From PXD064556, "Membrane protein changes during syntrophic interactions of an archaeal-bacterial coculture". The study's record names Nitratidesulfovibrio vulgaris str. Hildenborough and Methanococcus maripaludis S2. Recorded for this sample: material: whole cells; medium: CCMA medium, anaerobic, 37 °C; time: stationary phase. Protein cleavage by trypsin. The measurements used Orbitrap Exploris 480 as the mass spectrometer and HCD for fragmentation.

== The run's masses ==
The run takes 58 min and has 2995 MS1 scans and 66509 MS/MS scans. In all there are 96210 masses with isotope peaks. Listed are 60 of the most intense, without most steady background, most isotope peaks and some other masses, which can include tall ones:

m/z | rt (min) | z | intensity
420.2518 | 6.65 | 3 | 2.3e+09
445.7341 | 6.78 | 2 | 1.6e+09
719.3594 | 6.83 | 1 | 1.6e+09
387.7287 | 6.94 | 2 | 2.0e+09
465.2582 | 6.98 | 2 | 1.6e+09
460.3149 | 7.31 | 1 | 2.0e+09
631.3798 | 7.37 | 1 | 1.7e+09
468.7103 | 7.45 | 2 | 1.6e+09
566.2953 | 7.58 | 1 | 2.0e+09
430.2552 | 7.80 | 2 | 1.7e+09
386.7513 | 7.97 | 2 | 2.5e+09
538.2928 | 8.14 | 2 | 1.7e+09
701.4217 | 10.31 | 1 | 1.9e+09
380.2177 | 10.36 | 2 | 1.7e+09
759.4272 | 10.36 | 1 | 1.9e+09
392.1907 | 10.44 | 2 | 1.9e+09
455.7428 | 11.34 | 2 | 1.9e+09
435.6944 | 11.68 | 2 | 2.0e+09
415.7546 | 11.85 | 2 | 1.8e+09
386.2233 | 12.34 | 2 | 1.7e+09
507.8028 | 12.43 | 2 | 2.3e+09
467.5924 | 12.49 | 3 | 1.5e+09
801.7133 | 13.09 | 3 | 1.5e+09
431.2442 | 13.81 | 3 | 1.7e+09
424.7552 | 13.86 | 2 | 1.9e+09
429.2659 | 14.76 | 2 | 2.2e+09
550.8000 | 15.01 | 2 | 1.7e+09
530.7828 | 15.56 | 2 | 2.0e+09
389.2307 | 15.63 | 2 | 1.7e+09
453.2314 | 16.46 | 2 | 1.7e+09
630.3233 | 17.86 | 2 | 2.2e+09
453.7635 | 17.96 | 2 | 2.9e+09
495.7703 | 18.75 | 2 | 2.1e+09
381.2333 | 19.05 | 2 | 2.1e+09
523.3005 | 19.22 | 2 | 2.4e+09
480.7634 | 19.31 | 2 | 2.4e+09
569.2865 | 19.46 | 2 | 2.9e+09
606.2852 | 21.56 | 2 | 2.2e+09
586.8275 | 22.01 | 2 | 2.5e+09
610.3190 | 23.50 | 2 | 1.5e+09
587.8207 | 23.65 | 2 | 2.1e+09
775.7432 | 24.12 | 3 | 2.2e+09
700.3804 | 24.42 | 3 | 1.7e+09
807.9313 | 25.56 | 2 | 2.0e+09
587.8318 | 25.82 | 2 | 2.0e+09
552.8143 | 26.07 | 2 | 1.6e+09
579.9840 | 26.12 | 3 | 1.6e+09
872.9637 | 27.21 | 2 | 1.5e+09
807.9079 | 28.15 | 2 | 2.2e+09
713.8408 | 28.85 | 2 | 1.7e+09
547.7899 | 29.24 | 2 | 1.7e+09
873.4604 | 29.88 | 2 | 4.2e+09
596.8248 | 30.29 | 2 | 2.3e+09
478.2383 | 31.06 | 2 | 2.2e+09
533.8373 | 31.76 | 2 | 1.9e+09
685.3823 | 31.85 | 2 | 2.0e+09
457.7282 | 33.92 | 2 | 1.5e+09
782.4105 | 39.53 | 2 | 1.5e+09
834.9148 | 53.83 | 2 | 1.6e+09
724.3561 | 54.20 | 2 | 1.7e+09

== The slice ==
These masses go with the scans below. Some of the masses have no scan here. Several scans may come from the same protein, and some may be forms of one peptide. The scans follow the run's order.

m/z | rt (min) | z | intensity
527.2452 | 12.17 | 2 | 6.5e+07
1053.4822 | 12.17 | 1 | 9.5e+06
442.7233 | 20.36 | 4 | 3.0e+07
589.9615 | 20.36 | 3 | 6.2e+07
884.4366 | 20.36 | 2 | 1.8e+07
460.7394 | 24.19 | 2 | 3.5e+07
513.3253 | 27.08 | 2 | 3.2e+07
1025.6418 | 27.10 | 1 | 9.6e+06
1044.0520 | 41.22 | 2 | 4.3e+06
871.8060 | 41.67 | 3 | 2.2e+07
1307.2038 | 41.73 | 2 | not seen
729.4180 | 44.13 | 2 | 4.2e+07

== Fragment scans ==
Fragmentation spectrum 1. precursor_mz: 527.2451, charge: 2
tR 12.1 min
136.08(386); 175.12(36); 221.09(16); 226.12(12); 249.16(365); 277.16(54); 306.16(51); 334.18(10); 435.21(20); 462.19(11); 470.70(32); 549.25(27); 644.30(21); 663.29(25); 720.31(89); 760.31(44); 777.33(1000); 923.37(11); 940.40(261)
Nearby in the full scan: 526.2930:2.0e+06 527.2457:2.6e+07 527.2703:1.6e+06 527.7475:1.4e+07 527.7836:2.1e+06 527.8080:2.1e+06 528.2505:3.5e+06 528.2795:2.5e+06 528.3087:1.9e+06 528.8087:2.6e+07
Identified fragments: 175.12 is y1 +R, 306.16 is y2 +M, 435.21 is y3 +E, 549.25 is y4 +N, 663.29 is y5 +N, 720.31 is y6 +G, 777.33 is y7 +G, 940.40 is y8 +Y, 470.70 is y8 2+, 277.16 is b2 +LY, 334.18 is b3 +G, 760.31 is y7-NH3, 923.37 is y8-NH3, 462.19 is y8-NH3 2+, 249.16 is a2, 221.09 is int. YG, 136.08 is immonium Y
Matches:
#1 LYGGNNEMR, 99%
Source protein: glycogen phosphorylase (DVU_2349, Q729K1, Nitratidesulfovibrio vulgaris)

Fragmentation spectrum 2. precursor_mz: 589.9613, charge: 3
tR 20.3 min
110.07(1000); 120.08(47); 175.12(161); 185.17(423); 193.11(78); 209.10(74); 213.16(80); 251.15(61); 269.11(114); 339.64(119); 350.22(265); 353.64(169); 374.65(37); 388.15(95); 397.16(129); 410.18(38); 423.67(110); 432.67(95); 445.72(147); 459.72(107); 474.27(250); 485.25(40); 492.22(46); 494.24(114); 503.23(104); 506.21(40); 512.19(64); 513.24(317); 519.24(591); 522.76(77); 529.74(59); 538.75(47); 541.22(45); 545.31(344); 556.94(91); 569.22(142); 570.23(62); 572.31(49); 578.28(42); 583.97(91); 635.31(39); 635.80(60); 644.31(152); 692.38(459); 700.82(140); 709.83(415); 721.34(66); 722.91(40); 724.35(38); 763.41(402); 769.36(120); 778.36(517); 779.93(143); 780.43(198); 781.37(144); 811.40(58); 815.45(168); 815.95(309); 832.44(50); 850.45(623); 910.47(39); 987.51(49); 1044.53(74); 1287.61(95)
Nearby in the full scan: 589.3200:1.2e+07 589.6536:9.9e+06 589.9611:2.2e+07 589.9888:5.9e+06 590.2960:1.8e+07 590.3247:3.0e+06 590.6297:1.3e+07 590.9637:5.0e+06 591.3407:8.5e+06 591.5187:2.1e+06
Identified fragments: 175.12 is y1 +R, 474.27 is y4 +GLE, 545.31 is y5 +A, 692.38 is y6 +F, 763.41 is y7 +A, 850.45 is y8 +S, 987.51 is y9 +H, 1044.53 is y10 +G, 522.76 is y10 2+, 1287.61 is y12 +NE, 644.31 is y12 2+, 709.83 is y13 2+ +M, 778.36 is y14 2+ +H, 519.24 is y14 3+, 556.94 is y15 3+ +I, 213.16 is b2 +VI, 350.22 is b3 +H, 724.35 is b6 +MNE, 781.37 is b7 +G, 459.72 is b8 2+ +H, 503.23 is b9 2+ +S, 538.75 is b10 2+ +A, 832.44 is y8-H2O, 485.25 is y9-H2O 2+, 635.31 is y12-H2O 2+, 700.82 is y13-H2O 2+, 769.36 is y14-H2O 2+, 578.28 is b5-NH3, 529.74 is b10-H2O 2+, 185.17 is a2, 251.15 is int. IH, 269.11 is int. HM, 512.19 is int. HMNE, 110.07 is immonium H, 120.08 is immonium F, 635.80 is y12-H2O 2+ iso1
Matches:
#1 VIHMNEGHSAFAGLER, 99%
Source protein: glycogen phosphorylase (DVU_2349, Q729K1, Nitratidesulfovibrio vulgaris)

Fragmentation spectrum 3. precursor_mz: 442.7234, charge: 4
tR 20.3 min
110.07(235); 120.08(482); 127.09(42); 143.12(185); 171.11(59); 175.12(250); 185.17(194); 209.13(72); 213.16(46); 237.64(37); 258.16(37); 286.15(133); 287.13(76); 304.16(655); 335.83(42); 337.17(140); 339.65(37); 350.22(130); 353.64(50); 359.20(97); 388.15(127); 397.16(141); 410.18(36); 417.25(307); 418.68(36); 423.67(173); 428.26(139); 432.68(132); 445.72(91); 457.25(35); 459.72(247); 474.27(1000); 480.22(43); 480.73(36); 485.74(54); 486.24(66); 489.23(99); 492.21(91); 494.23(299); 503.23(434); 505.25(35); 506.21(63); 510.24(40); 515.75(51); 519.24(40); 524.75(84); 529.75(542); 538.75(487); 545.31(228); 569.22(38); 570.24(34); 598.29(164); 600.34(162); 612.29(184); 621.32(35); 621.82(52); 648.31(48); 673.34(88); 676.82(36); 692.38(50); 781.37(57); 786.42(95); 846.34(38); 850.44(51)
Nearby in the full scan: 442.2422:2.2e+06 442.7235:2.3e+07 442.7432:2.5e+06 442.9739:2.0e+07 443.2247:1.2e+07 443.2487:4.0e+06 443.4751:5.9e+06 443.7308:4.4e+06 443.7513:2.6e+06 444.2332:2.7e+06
Same neutral mass as scan 2, at another charge and at about the same time. Recurring here: that scan's b9 2+, b10 2+, y1, y4, y5, y6, y8 and y14 3+.
Identified fragments: 175.12 is y1 +R, 304.16 is y2 +E, 417.25 is y3 +L, 209.13 is y3 2+, 474.27 is y4 +G, 237.64 is y4 2+, 545.31 is y5 +A, 692.38 is y6 +F, 850.44 is y8 +SA, 519.24 is y14 3+, 213.16 is b2 +VI, 350.22 is b3 +H, 781.37 is b7, 459.72 is b8 2+ +H, 503.23 is b9 2+ +S, 335.83 is b9 3+, 538.75 is b10 2+ +A, 612.29 is b11 2+ +F, 286.15 is y2-H2O, 287.13 is y2-NH3, 457.25 is y4-NH3, 485.74 is y9-NH3 2+, 494.23 is b9-H2O 2+, 529.75 is b10-H2O 2+, 185.17 is a2, 143.12 is int. GL-CO, 171.11 is int. GL, 110.07 is immonium H, 120.08 is immonium F
Matches:
#1 VIHMNEGHSAFAGLER, 99%
Source protein: glycogen phosphorylase (DVU_2349, Q729K1, Nitratidesulfovibrio vulgaris)

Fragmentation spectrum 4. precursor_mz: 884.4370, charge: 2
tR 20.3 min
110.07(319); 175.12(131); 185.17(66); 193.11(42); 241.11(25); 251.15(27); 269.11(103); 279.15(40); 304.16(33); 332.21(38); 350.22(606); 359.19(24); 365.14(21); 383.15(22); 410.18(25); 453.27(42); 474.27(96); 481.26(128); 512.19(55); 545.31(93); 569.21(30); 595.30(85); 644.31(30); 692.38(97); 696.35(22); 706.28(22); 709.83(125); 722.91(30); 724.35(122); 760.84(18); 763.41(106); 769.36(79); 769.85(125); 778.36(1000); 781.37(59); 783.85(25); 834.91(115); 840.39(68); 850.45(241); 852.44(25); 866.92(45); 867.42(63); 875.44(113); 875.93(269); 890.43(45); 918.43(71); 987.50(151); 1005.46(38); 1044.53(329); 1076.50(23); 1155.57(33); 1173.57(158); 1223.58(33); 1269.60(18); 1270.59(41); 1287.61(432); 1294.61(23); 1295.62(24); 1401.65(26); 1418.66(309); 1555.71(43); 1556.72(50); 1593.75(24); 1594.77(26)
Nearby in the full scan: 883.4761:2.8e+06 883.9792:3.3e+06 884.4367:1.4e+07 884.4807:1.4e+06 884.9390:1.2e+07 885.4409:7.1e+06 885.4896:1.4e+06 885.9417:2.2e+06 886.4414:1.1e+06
The same neutral mass as scan 2, in a different charge state and at about the same time. The peaks in common include that scan's y7, y8, y9, y10, y12, y12 2+, y13 2+ and y14 2+.
Identified fragments: 175.12 is y1 +R, 304.16 is y2 +E, 474.27 is y4 +GL, 545.31 is y5 +A, 692.38 is y6 +F, 763.41 is y7 +A, 850.45 is y8 +S, 987.50 is y9 +H, 1044.53 is y10 +G, 1173.57 is y11 +E, 1287.61 is y12 +N, 644.31 is y12 2+, 1418.66 is y13 +M, 709.83 is y13 2+, 1555.71 is y14 +H, 778.36 is y14 2+, 834.91 is y15 2+ +I, 350.22 is b3 +VIH, 481.26 is b4 +M, 595.30 is b5 +N, 724.35 is b6 +E, 781.37 is b7 +G, 918.43 is b8 +H, 1005.46 is b9 +S, 1076.50 is b10 +A, 1294.61 is b12 +FA, 1593.75 is b15 +GLE, 1155.57 is y11-H2O, 1269.60 is y12-H2O, 1270.59 is y12-NH3, 769.36 is y14-H2O 2+, 769.85 is y14-NH3 2+, 332.21 is b3-H2O, 185.17 is a2, 453.27 is a4, 696.35 is a6, 890.43 is a8, 875.44 is precursor-H2O 2+, 875.93 is precursor-NH3 2+, 241.11 is int. HM-CO, 251.15 is int. IH, 269.11 is int. HM, 383.15 is int. HMN, 512.19 is int. HMNE, 110.07 is immonium H, 1295.62 is b12 iso1, 1556.72 is y14 iso1
Matches:
#1 VIHMNEGHSAFAGLER, 99%
Source protein: glycogen phosphorylase (DVU_2349, Q729K1, Nitratidesulfovibrio vulgaris)

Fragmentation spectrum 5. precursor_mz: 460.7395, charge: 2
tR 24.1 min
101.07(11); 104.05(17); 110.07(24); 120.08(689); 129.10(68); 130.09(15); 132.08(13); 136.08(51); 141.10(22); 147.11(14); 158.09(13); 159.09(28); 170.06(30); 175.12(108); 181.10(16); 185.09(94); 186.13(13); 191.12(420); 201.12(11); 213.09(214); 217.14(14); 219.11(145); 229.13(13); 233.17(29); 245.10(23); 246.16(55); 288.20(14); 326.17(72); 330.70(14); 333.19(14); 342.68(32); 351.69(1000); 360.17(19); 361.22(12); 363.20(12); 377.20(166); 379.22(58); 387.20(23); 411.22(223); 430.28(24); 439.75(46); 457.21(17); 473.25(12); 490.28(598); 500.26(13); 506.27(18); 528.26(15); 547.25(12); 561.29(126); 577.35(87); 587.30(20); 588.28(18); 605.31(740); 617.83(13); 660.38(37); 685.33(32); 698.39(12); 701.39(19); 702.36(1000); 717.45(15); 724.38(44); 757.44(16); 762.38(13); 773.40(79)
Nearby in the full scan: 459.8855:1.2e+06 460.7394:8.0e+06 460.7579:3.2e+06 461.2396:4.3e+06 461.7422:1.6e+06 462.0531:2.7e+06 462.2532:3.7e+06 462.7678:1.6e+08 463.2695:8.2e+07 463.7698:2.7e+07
Identified fragments: 175.12 is y1 +R, 246.16 is y2 +A, 377.20 is y3 +M, 490.28 is y4 +L, 605.31 is y5 +D, 702.36 is y6 +P, 351.69 is y6 2+, 773.40 is y7 +A, 387.20 is y7 2+, 219.11 is b2 +FA, 158.09 is y1-NH3, 229.13 is y2-NH3, 360.17 is y3-NH3, 473.25 is y4-NH3, 587.30 is y5-H2O, 588.28 is y5-NH3, 685.33 is y6-NH3, 342.68 is y6-H2O 2+, 191.12 is a2, 185.09 is int. PD-CO, 213.09 is int. PD, 326.17 is int. PDL, 457.21 is int. PDLM, 104.05 is immonium M, 120.08 is immonium F
Matches:
#1 FAPDLMAR, 99%
Source protein: glycogen phosphorylase (DVU_2349, Q729K1, Nitratidesulfovibrio vulgaris)

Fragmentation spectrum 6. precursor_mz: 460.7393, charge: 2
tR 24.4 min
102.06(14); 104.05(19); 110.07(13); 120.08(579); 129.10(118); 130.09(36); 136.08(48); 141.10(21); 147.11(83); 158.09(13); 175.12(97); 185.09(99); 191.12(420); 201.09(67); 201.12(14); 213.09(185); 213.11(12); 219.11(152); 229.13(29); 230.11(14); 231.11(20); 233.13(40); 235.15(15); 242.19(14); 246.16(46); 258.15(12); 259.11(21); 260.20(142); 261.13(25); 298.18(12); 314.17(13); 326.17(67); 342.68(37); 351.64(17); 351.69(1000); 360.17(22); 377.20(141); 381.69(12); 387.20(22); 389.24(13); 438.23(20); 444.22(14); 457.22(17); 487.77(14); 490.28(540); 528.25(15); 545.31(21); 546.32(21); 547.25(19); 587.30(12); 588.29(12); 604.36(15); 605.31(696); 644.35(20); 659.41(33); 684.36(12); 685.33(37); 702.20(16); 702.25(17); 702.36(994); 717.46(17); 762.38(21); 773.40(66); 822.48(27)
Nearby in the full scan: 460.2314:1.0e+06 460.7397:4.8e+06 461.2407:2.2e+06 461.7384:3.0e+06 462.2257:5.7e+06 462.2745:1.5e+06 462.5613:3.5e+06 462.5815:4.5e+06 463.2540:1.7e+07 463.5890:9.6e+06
The same precursor as scan 5 and at about the same time. Shared peaks include that scan's y2, y3, y4, y5, y6, y6 2+, y7 and y7 2+.
Identified fragments: 175.12 is y1 +R, 246.16 is y2 +A, 377.20 is y3 +M, 490.28 is y4 +L, 605.31 is y5 +D, 702.36 is y6 +P, 351.69 is y6 2+, 773.40 is y7 +A, 387.20 is y7 2+, 219.11 is b2 +FA, 158.09 is y1-NH3, 229.13 is y2-NH3, 360.17 is y3-NH3, 587.30 is y5-H2O, 588.29 is y5-NH3, 685.33 is y6-NH3, 342.68 is y6-H2O 2+, 191.12 is a2, 185.09 is int. PD-CO, 213.09 is int. PD, 326.17 is int. PDL, 457.22 is int. PDLM, 528.25 is int. PDLMA, 104.05 is immonium M, 120.08 is immonium F
Matches:
#1 FAPDLMAR, 99%
Source protein: glycogen phosphorylase (DVU_2349, Q729K1, Nitratidesulfovibrio vulgaris)

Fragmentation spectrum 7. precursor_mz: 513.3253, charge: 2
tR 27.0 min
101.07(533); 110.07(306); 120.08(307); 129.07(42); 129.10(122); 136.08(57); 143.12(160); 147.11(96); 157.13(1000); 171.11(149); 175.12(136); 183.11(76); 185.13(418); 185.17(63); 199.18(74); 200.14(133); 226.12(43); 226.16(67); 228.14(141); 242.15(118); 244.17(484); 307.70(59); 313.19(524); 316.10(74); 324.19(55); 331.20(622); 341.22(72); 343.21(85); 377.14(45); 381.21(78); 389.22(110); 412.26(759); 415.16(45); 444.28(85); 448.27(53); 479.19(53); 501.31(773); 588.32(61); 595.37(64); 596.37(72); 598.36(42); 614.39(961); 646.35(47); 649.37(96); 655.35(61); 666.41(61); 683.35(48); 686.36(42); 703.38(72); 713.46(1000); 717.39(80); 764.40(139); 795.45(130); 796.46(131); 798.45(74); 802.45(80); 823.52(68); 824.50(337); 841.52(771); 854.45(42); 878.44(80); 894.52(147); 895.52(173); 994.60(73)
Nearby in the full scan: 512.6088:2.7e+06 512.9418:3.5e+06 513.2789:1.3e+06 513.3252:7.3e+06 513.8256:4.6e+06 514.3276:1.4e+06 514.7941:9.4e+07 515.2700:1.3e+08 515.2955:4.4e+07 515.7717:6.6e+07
Identified fragments: 147.11 is y1 +K, 244.17 is y2 +P, 331.20 is y3 +S, 444.28 is y4 +I, 501.31 is y5 +G, 614.39 is y6 +L, 307.70 is y6 2+, 713.46 is y7 +V, 841.52 is y8 +Q, 185.13 is b2 +AL, 313.19 is b3 +Q, 412.26 is b4 +V, 129.10 is y1-H2O, 226.16 is y2-H2O, 242.15 is y5-H2O 2+, 596.37 is y6-H2O, 824.50 is y8-NH3, 157.13 is a2, 143.12 is int. LG-CO, 171.11 is int. LG, 200.14 is int. QV-CO, 228.14 is int. QV, 341.22 is int. LQV, 101.07 is immonium Q
Matches:
#1 ALQVLGISPK, 99%
Source protein: glycogen phosphorylase (DVU_2349, Q729K1, Nitratidesulfovibrio vulgaris)
Further peaks fit a co-eluting peptide: FNDFIVDR/2 at m/z 513.26, with 175.12 is y1, 377.14 is b3, 389.22 is y3, 649.37 is y5, 764.40 is y6, 878.44 is y7

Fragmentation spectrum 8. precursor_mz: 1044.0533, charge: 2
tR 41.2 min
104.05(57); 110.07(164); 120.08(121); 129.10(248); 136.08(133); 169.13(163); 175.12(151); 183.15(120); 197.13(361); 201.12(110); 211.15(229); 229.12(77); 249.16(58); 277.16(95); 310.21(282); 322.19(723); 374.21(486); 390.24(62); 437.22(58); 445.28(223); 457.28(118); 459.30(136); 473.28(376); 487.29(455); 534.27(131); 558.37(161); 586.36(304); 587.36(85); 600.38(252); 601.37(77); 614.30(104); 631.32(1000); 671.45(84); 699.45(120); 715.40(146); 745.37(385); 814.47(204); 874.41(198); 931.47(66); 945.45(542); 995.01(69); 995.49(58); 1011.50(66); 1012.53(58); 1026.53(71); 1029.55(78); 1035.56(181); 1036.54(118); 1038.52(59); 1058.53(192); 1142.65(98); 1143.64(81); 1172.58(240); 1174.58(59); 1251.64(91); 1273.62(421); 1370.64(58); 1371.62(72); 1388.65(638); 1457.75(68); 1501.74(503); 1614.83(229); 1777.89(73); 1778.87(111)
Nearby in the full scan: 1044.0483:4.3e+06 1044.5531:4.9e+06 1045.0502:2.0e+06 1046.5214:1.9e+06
Identified fragments: 175.12 is y1 +R, 322.19 is y2 +F, 437.22 is y3 +D, 534.27 is y4 +P, 631.32 is y5 +P, 745.37 is y6 +N, 874.41 is y7 +E, 945.45 is y8 +A, 1058.53 is y9 +I, 1172.58 is y10 +N, 1273.62 is y11 +T, 1388.65 is y12 +D, 1501.74 is y13 +L, 1614.83 is y14 +L, 1777.89 is y15 +Y, 197.13 is b2 +VP, 310.21 is b3 +L, 473.28 is b4 +Y, 586.36 is b5 +L, 699.45 is b6 +L, 814.47 is b7 +D, 1142.65 is b10 +TNI, 614.30 is y5-NH3, 1370.64 is y12-H2O, 1371.62 is y12-NH3, 1012.53 is b9-NH3, 169.13 is a2, 445.28 is a4, 558.37 is a5, 183.15 is int. PL-CO, 201.12 is int. LD-CO, 211.15 is int. PL, 229.12 is int. LD, 249.16 is int. LY-CO, 277.16 is int. LY, 374.21 is int. PLY, 390.24 is int. LYL, 487.29 is int. PLYL, 600.38 is int. PLYLL, 715.40 is int. PLYLLD, 120.08 is immonium F, 136.08 is immonium Y
Matches:
#1 VPLYLLDTNIAENPPDFR, 99%
Source protein: glycogen phosphorylase (DVU_2349, Q729K1, Nitratidesulfovibrio vulgaris)

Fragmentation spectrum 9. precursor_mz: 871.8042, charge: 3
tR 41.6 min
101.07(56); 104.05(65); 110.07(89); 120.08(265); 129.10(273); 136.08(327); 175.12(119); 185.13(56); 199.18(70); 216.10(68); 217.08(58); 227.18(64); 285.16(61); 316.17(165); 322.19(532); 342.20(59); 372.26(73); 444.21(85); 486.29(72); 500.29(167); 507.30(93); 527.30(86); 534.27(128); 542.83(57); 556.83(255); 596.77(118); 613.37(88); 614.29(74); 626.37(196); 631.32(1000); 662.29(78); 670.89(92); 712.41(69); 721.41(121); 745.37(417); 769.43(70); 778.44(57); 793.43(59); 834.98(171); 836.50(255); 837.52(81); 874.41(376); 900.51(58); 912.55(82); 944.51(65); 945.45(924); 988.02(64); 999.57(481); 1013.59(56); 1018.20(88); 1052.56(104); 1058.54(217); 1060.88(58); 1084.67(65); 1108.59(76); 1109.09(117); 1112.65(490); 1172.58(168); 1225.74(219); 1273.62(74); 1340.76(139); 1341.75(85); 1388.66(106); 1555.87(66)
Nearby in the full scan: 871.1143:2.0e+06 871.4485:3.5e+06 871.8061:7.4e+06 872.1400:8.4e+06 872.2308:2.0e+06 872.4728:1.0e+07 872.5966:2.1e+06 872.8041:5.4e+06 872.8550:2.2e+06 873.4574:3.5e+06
Against scan 8, the neutral mass is about 526.30 Da heavier. Recurring here: that scan's y5, y6, y7, y8, y9, y10, y11 and y12. Moved by the same mass: that scan's b3 to 836.50 (b8 here), b4 to 999.57 (b9 here), b5 to 1112.65 (b10 here), b6 to 1225.74 (b11 here), b7 to 1340.76 (b12 here).
Identified fragments: 175.12 is y1 +R, 322.19 is y2 +F, 534.27 is y4 +PD, 631.32 is y5 +P, 316.17 is y5 2+, 745.37 is y6 +N, 874.41 is y7 +E, 945.45 is y8 +A, 1058.54 is y9 +I, 1172.58 is y10 +N, 1273.62 is y11 +T, 1388.66 is y12 +D, 527.30 is b5, 626.37 is b6 +V, 836.50 is b8 +PL, 999.57 is b9 +Y, 500.29 is b9 2+, 1112.65 is b10 +L, 556.83 is b10 2+, 1225.74 is b11 +L, 613.37 is b11 2+, 1340.76 is b12 +D, 670.89 is b12 2+, 721.41 is b13 2+ +T, 778.44 is b14 2+ +N, 834.98 is b15 2+ +I, 614.29 is y5-NH3, 712.41 is b13-H2O 2+, 769.43 is b14-H2O 2+, 185.13 is int. IA, 199.18 is int. LL-CO, 216.10 is int. TN, 217.08 is int. DT, 227.18 is int. LL, 342.20 is int. LLD, 444.21 is int. LDTN, 120.08 is immonium F, 136.08 is immonium Y
Matches:
#1 VDVGRVPLYLLDTNIAENPPDFR, 99%
Source protein: glycogen phosphorylase (DVU_2349, Q729K1, Nitratidesulfovibrio vulgaris)

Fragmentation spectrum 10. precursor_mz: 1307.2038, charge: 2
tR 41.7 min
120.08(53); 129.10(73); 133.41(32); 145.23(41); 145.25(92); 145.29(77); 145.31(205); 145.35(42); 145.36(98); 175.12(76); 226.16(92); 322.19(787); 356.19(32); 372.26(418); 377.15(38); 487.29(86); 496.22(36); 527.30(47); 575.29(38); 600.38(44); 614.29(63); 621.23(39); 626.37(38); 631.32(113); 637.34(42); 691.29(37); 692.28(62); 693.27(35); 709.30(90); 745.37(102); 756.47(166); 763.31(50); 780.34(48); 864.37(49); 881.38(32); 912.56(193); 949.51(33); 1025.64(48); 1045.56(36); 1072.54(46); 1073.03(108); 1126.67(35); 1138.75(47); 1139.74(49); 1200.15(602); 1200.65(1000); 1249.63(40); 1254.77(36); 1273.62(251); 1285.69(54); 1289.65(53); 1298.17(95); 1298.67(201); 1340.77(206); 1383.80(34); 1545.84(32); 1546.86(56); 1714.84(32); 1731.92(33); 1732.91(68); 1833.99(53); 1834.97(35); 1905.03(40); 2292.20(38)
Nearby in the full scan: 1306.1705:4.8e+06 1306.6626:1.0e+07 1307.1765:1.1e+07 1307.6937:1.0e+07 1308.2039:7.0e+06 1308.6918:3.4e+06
Same neutral mass as scan 9, at another charge and at about the same time. The peaks in common include that scan's b5, b6, b12, y1, y2, y5, y6 and y11.
Identified fragments: 175.12 is y1 +R, 322.19 is y2 +F, 631.32 is y5 +PPD, 745.37 is y6 +N, 1273.62 is y11, 1200.15 is y21 2+, 527.30 is b5, 626.37 is b6 +V, 1340.77 is b12, 2292.20 is b21, 614.29 is y5-NH3, 487.29 is int. PLYL, 600.38 is int. PLYLL, 120.08 is immonium F, 1200.65 is y21 2+ iso1
Matches:
#1 VDVGRVPLYLLDTNIAENPPDFR, 90%
Source protein: glycogen phosphorylase (DVU_2349, Q729K1, Nitratidesulfovibrio vulgaris)

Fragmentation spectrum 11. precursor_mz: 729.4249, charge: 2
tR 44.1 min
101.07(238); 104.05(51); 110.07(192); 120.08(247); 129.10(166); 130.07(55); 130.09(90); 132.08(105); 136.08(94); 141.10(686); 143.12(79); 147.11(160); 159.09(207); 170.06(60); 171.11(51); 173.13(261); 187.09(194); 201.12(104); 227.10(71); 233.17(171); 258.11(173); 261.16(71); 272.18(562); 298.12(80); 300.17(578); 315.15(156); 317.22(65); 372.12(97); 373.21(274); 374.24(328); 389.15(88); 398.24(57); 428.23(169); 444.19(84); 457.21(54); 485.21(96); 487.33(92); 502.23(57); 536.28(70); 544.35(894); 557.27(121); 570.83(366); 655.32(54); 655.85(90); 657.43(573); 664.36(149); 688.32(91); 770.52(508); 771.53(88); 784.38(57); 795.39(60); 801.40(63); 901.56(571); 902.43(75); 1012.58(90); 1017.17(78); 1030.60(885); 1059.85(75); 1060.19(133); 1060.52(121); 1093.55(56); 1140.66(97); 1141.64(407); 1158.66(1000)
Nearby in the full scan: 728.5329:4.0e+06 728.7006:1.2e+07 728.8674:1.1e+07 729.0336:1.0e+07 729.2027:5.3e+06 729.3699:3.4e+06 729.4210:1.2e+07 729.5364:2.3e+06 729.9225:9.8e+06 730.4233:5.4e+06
Identified fragments: 147.11 is y1 +K, 374.24 is y4 +GGI, 487.33 is y5 +I, 544.35 is y6 +G, 657.43 is y7 +I, 770.52 is y8 +L, 901.56 is y9 +M, 1030.60 is y10 +E, 1158.66 is y11 +Q, 300.17 is b2 +LW, 428.23 is b3 +Q, 557.27 is b4 +E, 688.32 is b5 +M, 801.40 is b6 +L, 129.10 is y1-H2O, 130.09 is y1-NH3, 1012.58 is y10-H2O, 1140.66 is y11-H2O, 1141.64 is y11-NH3, 570.83 is y11-H2O 2+, 664.36 is y12-NH3 2+, 784.38 is b6-NH3, 272.18 is a2, 143.12 is int. IG-CO, 171.11 is int. IG, 258.11 is int. QE, 315.15 is int. WQ, 389.15 is int. QEM, 444.19 is int. WQE, 502.23 is int. QEML, 101.07 is immonium Q, 104.05 is immonium M, 159.09 is immonium W
Matches:
#1 LWQEMLIGIGGIK, 90%
Source protein: glycogen phosphorylase (DVU_2349, Q729K1, Nitratidesulfovibrio vulgaris)

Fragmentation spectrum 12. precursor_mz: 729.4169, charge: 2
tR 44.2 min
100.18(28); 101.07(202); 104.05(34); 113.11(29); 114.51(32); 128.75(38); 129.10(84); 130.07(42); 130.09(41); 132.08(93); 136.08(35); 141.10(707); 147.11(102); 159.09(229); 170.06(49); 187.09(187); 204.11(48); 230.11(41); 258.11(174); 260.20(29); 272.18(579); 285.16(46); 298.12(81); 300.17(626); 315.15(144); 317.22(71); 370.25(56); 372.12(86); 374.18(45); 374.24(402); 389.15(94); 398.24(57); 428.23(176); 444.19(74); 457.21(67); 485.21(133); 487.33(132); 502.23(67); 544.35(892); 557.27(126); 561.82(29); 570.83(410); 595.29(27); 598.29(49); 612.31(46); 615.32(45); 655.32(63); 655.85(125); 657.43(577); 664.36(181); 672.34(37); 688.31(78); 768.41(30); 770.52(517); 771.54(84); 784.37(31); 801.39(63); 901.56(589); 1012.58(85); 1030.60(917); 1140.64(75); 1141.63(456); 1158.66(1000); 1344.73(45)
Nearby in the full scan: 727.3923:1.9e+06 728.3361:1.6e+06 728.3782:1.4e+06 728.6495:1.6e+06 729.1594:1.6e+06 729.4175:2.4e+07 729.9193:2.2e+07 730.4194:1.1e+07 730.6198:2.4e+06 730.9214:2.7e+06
The same precursor as scan 11 and at about the same time. Shared peaks include that scan's y4, y5, y6, y7, y8, y9, y10 and y11.
Identified fragments: 147.11 is y1 +K, 260.20 is y2 +I, 317.22 is y3 +G, 374.24 is y4 +G, 487.33 is y5 +I, 544.35 is y6 +G, 657.43 is y7 +I, 770.52 is y8 +L, 901.56 is y9 +M, 1030.60 is y10 +E, 1158.66 is y11 +Q, 1344.73 is y12 +W, 300.17 is b2 +LW, 428.23 is b3 +Q, 557.27 is b4 +E, 688.31 is b5 +M, 801.39 is b6 +L, 129.10 is y1-H2O, 130.09 is y1-NH3, 1012.58 is y10-H2O, 1140.64 is y11-H2O, 1141.63 is y11-NH3, 570.83 is y11-H2O 2+, 664.36 is y12-NH3 2+, 784.37 is b6-NH3, 272.18 is a2, 230.11 is int. QE-CO, 258.11 is int. QE, 285.16 is int. GIGG, 315.15 is int. WQ, 374.18 is int. EML, 389.15 is int. QEM, 444.19 is int. WQE, 101.07 is immonium Q, 104.05 is immonium M, 159.09 is immonium W
Matches:
#1 LWQEMLIGIGGIK, 99%
Source protein: glycogen phosphorylase (DVU_2349, Q729K1, Nitratidesulfovibrio vulgaris)

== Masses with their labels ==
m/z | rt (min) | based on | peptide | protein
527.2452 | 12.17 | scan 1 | LYGGNNEMR | glycogen phosphorylase (Q729K1)
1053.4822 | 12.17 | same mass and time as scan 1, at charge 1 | LYGGNNEMR | glycogen phosphorylase (Q729K1)
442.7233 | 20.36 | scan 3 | VIHMNEGHSAFAGLER | glycogen phosphorylase (Q729K1)
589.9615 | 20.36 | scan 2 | VIHMNEGHSAFAGLER | glycogen phosphorylase (Q729K1)
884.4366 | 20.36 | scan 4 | VIHMNEGHSAFAGLER | glycogen phosphorylase (Q729K1)
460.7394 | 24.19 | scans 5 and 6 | FAPDLMAR | glycogen phosphorylase (Q729K1)
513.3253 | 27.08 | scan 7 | ALQVLGISPK | glycogen phosphorylase (Q729K1)
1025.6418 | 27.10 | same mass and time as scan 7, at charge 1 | ALQVLGISPK | glycogen phosphorylase (Q729K1)
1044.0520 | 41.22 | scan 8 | VPLYLLDTNIAENPPDFR | glycogen phosphorylase (Q729K1)
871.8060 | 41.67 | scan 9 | VDVGRVPLYLLDTNIAENPPDFR | glycogen phosphorylase (Q729K1)
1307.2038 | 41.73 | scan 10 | VDVGRVPLYLLDTNIAENPPDFR | glycogen phosphorylase (Q729K1)
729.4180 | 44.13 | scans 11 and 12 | LWQEMLIGIGGIK | glycogen phosphorylase (Q729K1)

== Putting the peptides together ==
- Scans 1, 2, 3, 4, 5, 6, 7, 8, 9, 10, 11 and 12: 7 peptides of glycogen phosphorylase (DVU_2349, Q729K1, Nitratidesulfovibrio vulgaris). These scans cover residues 211-233, 239-286 and 324-331 of its 855 residues.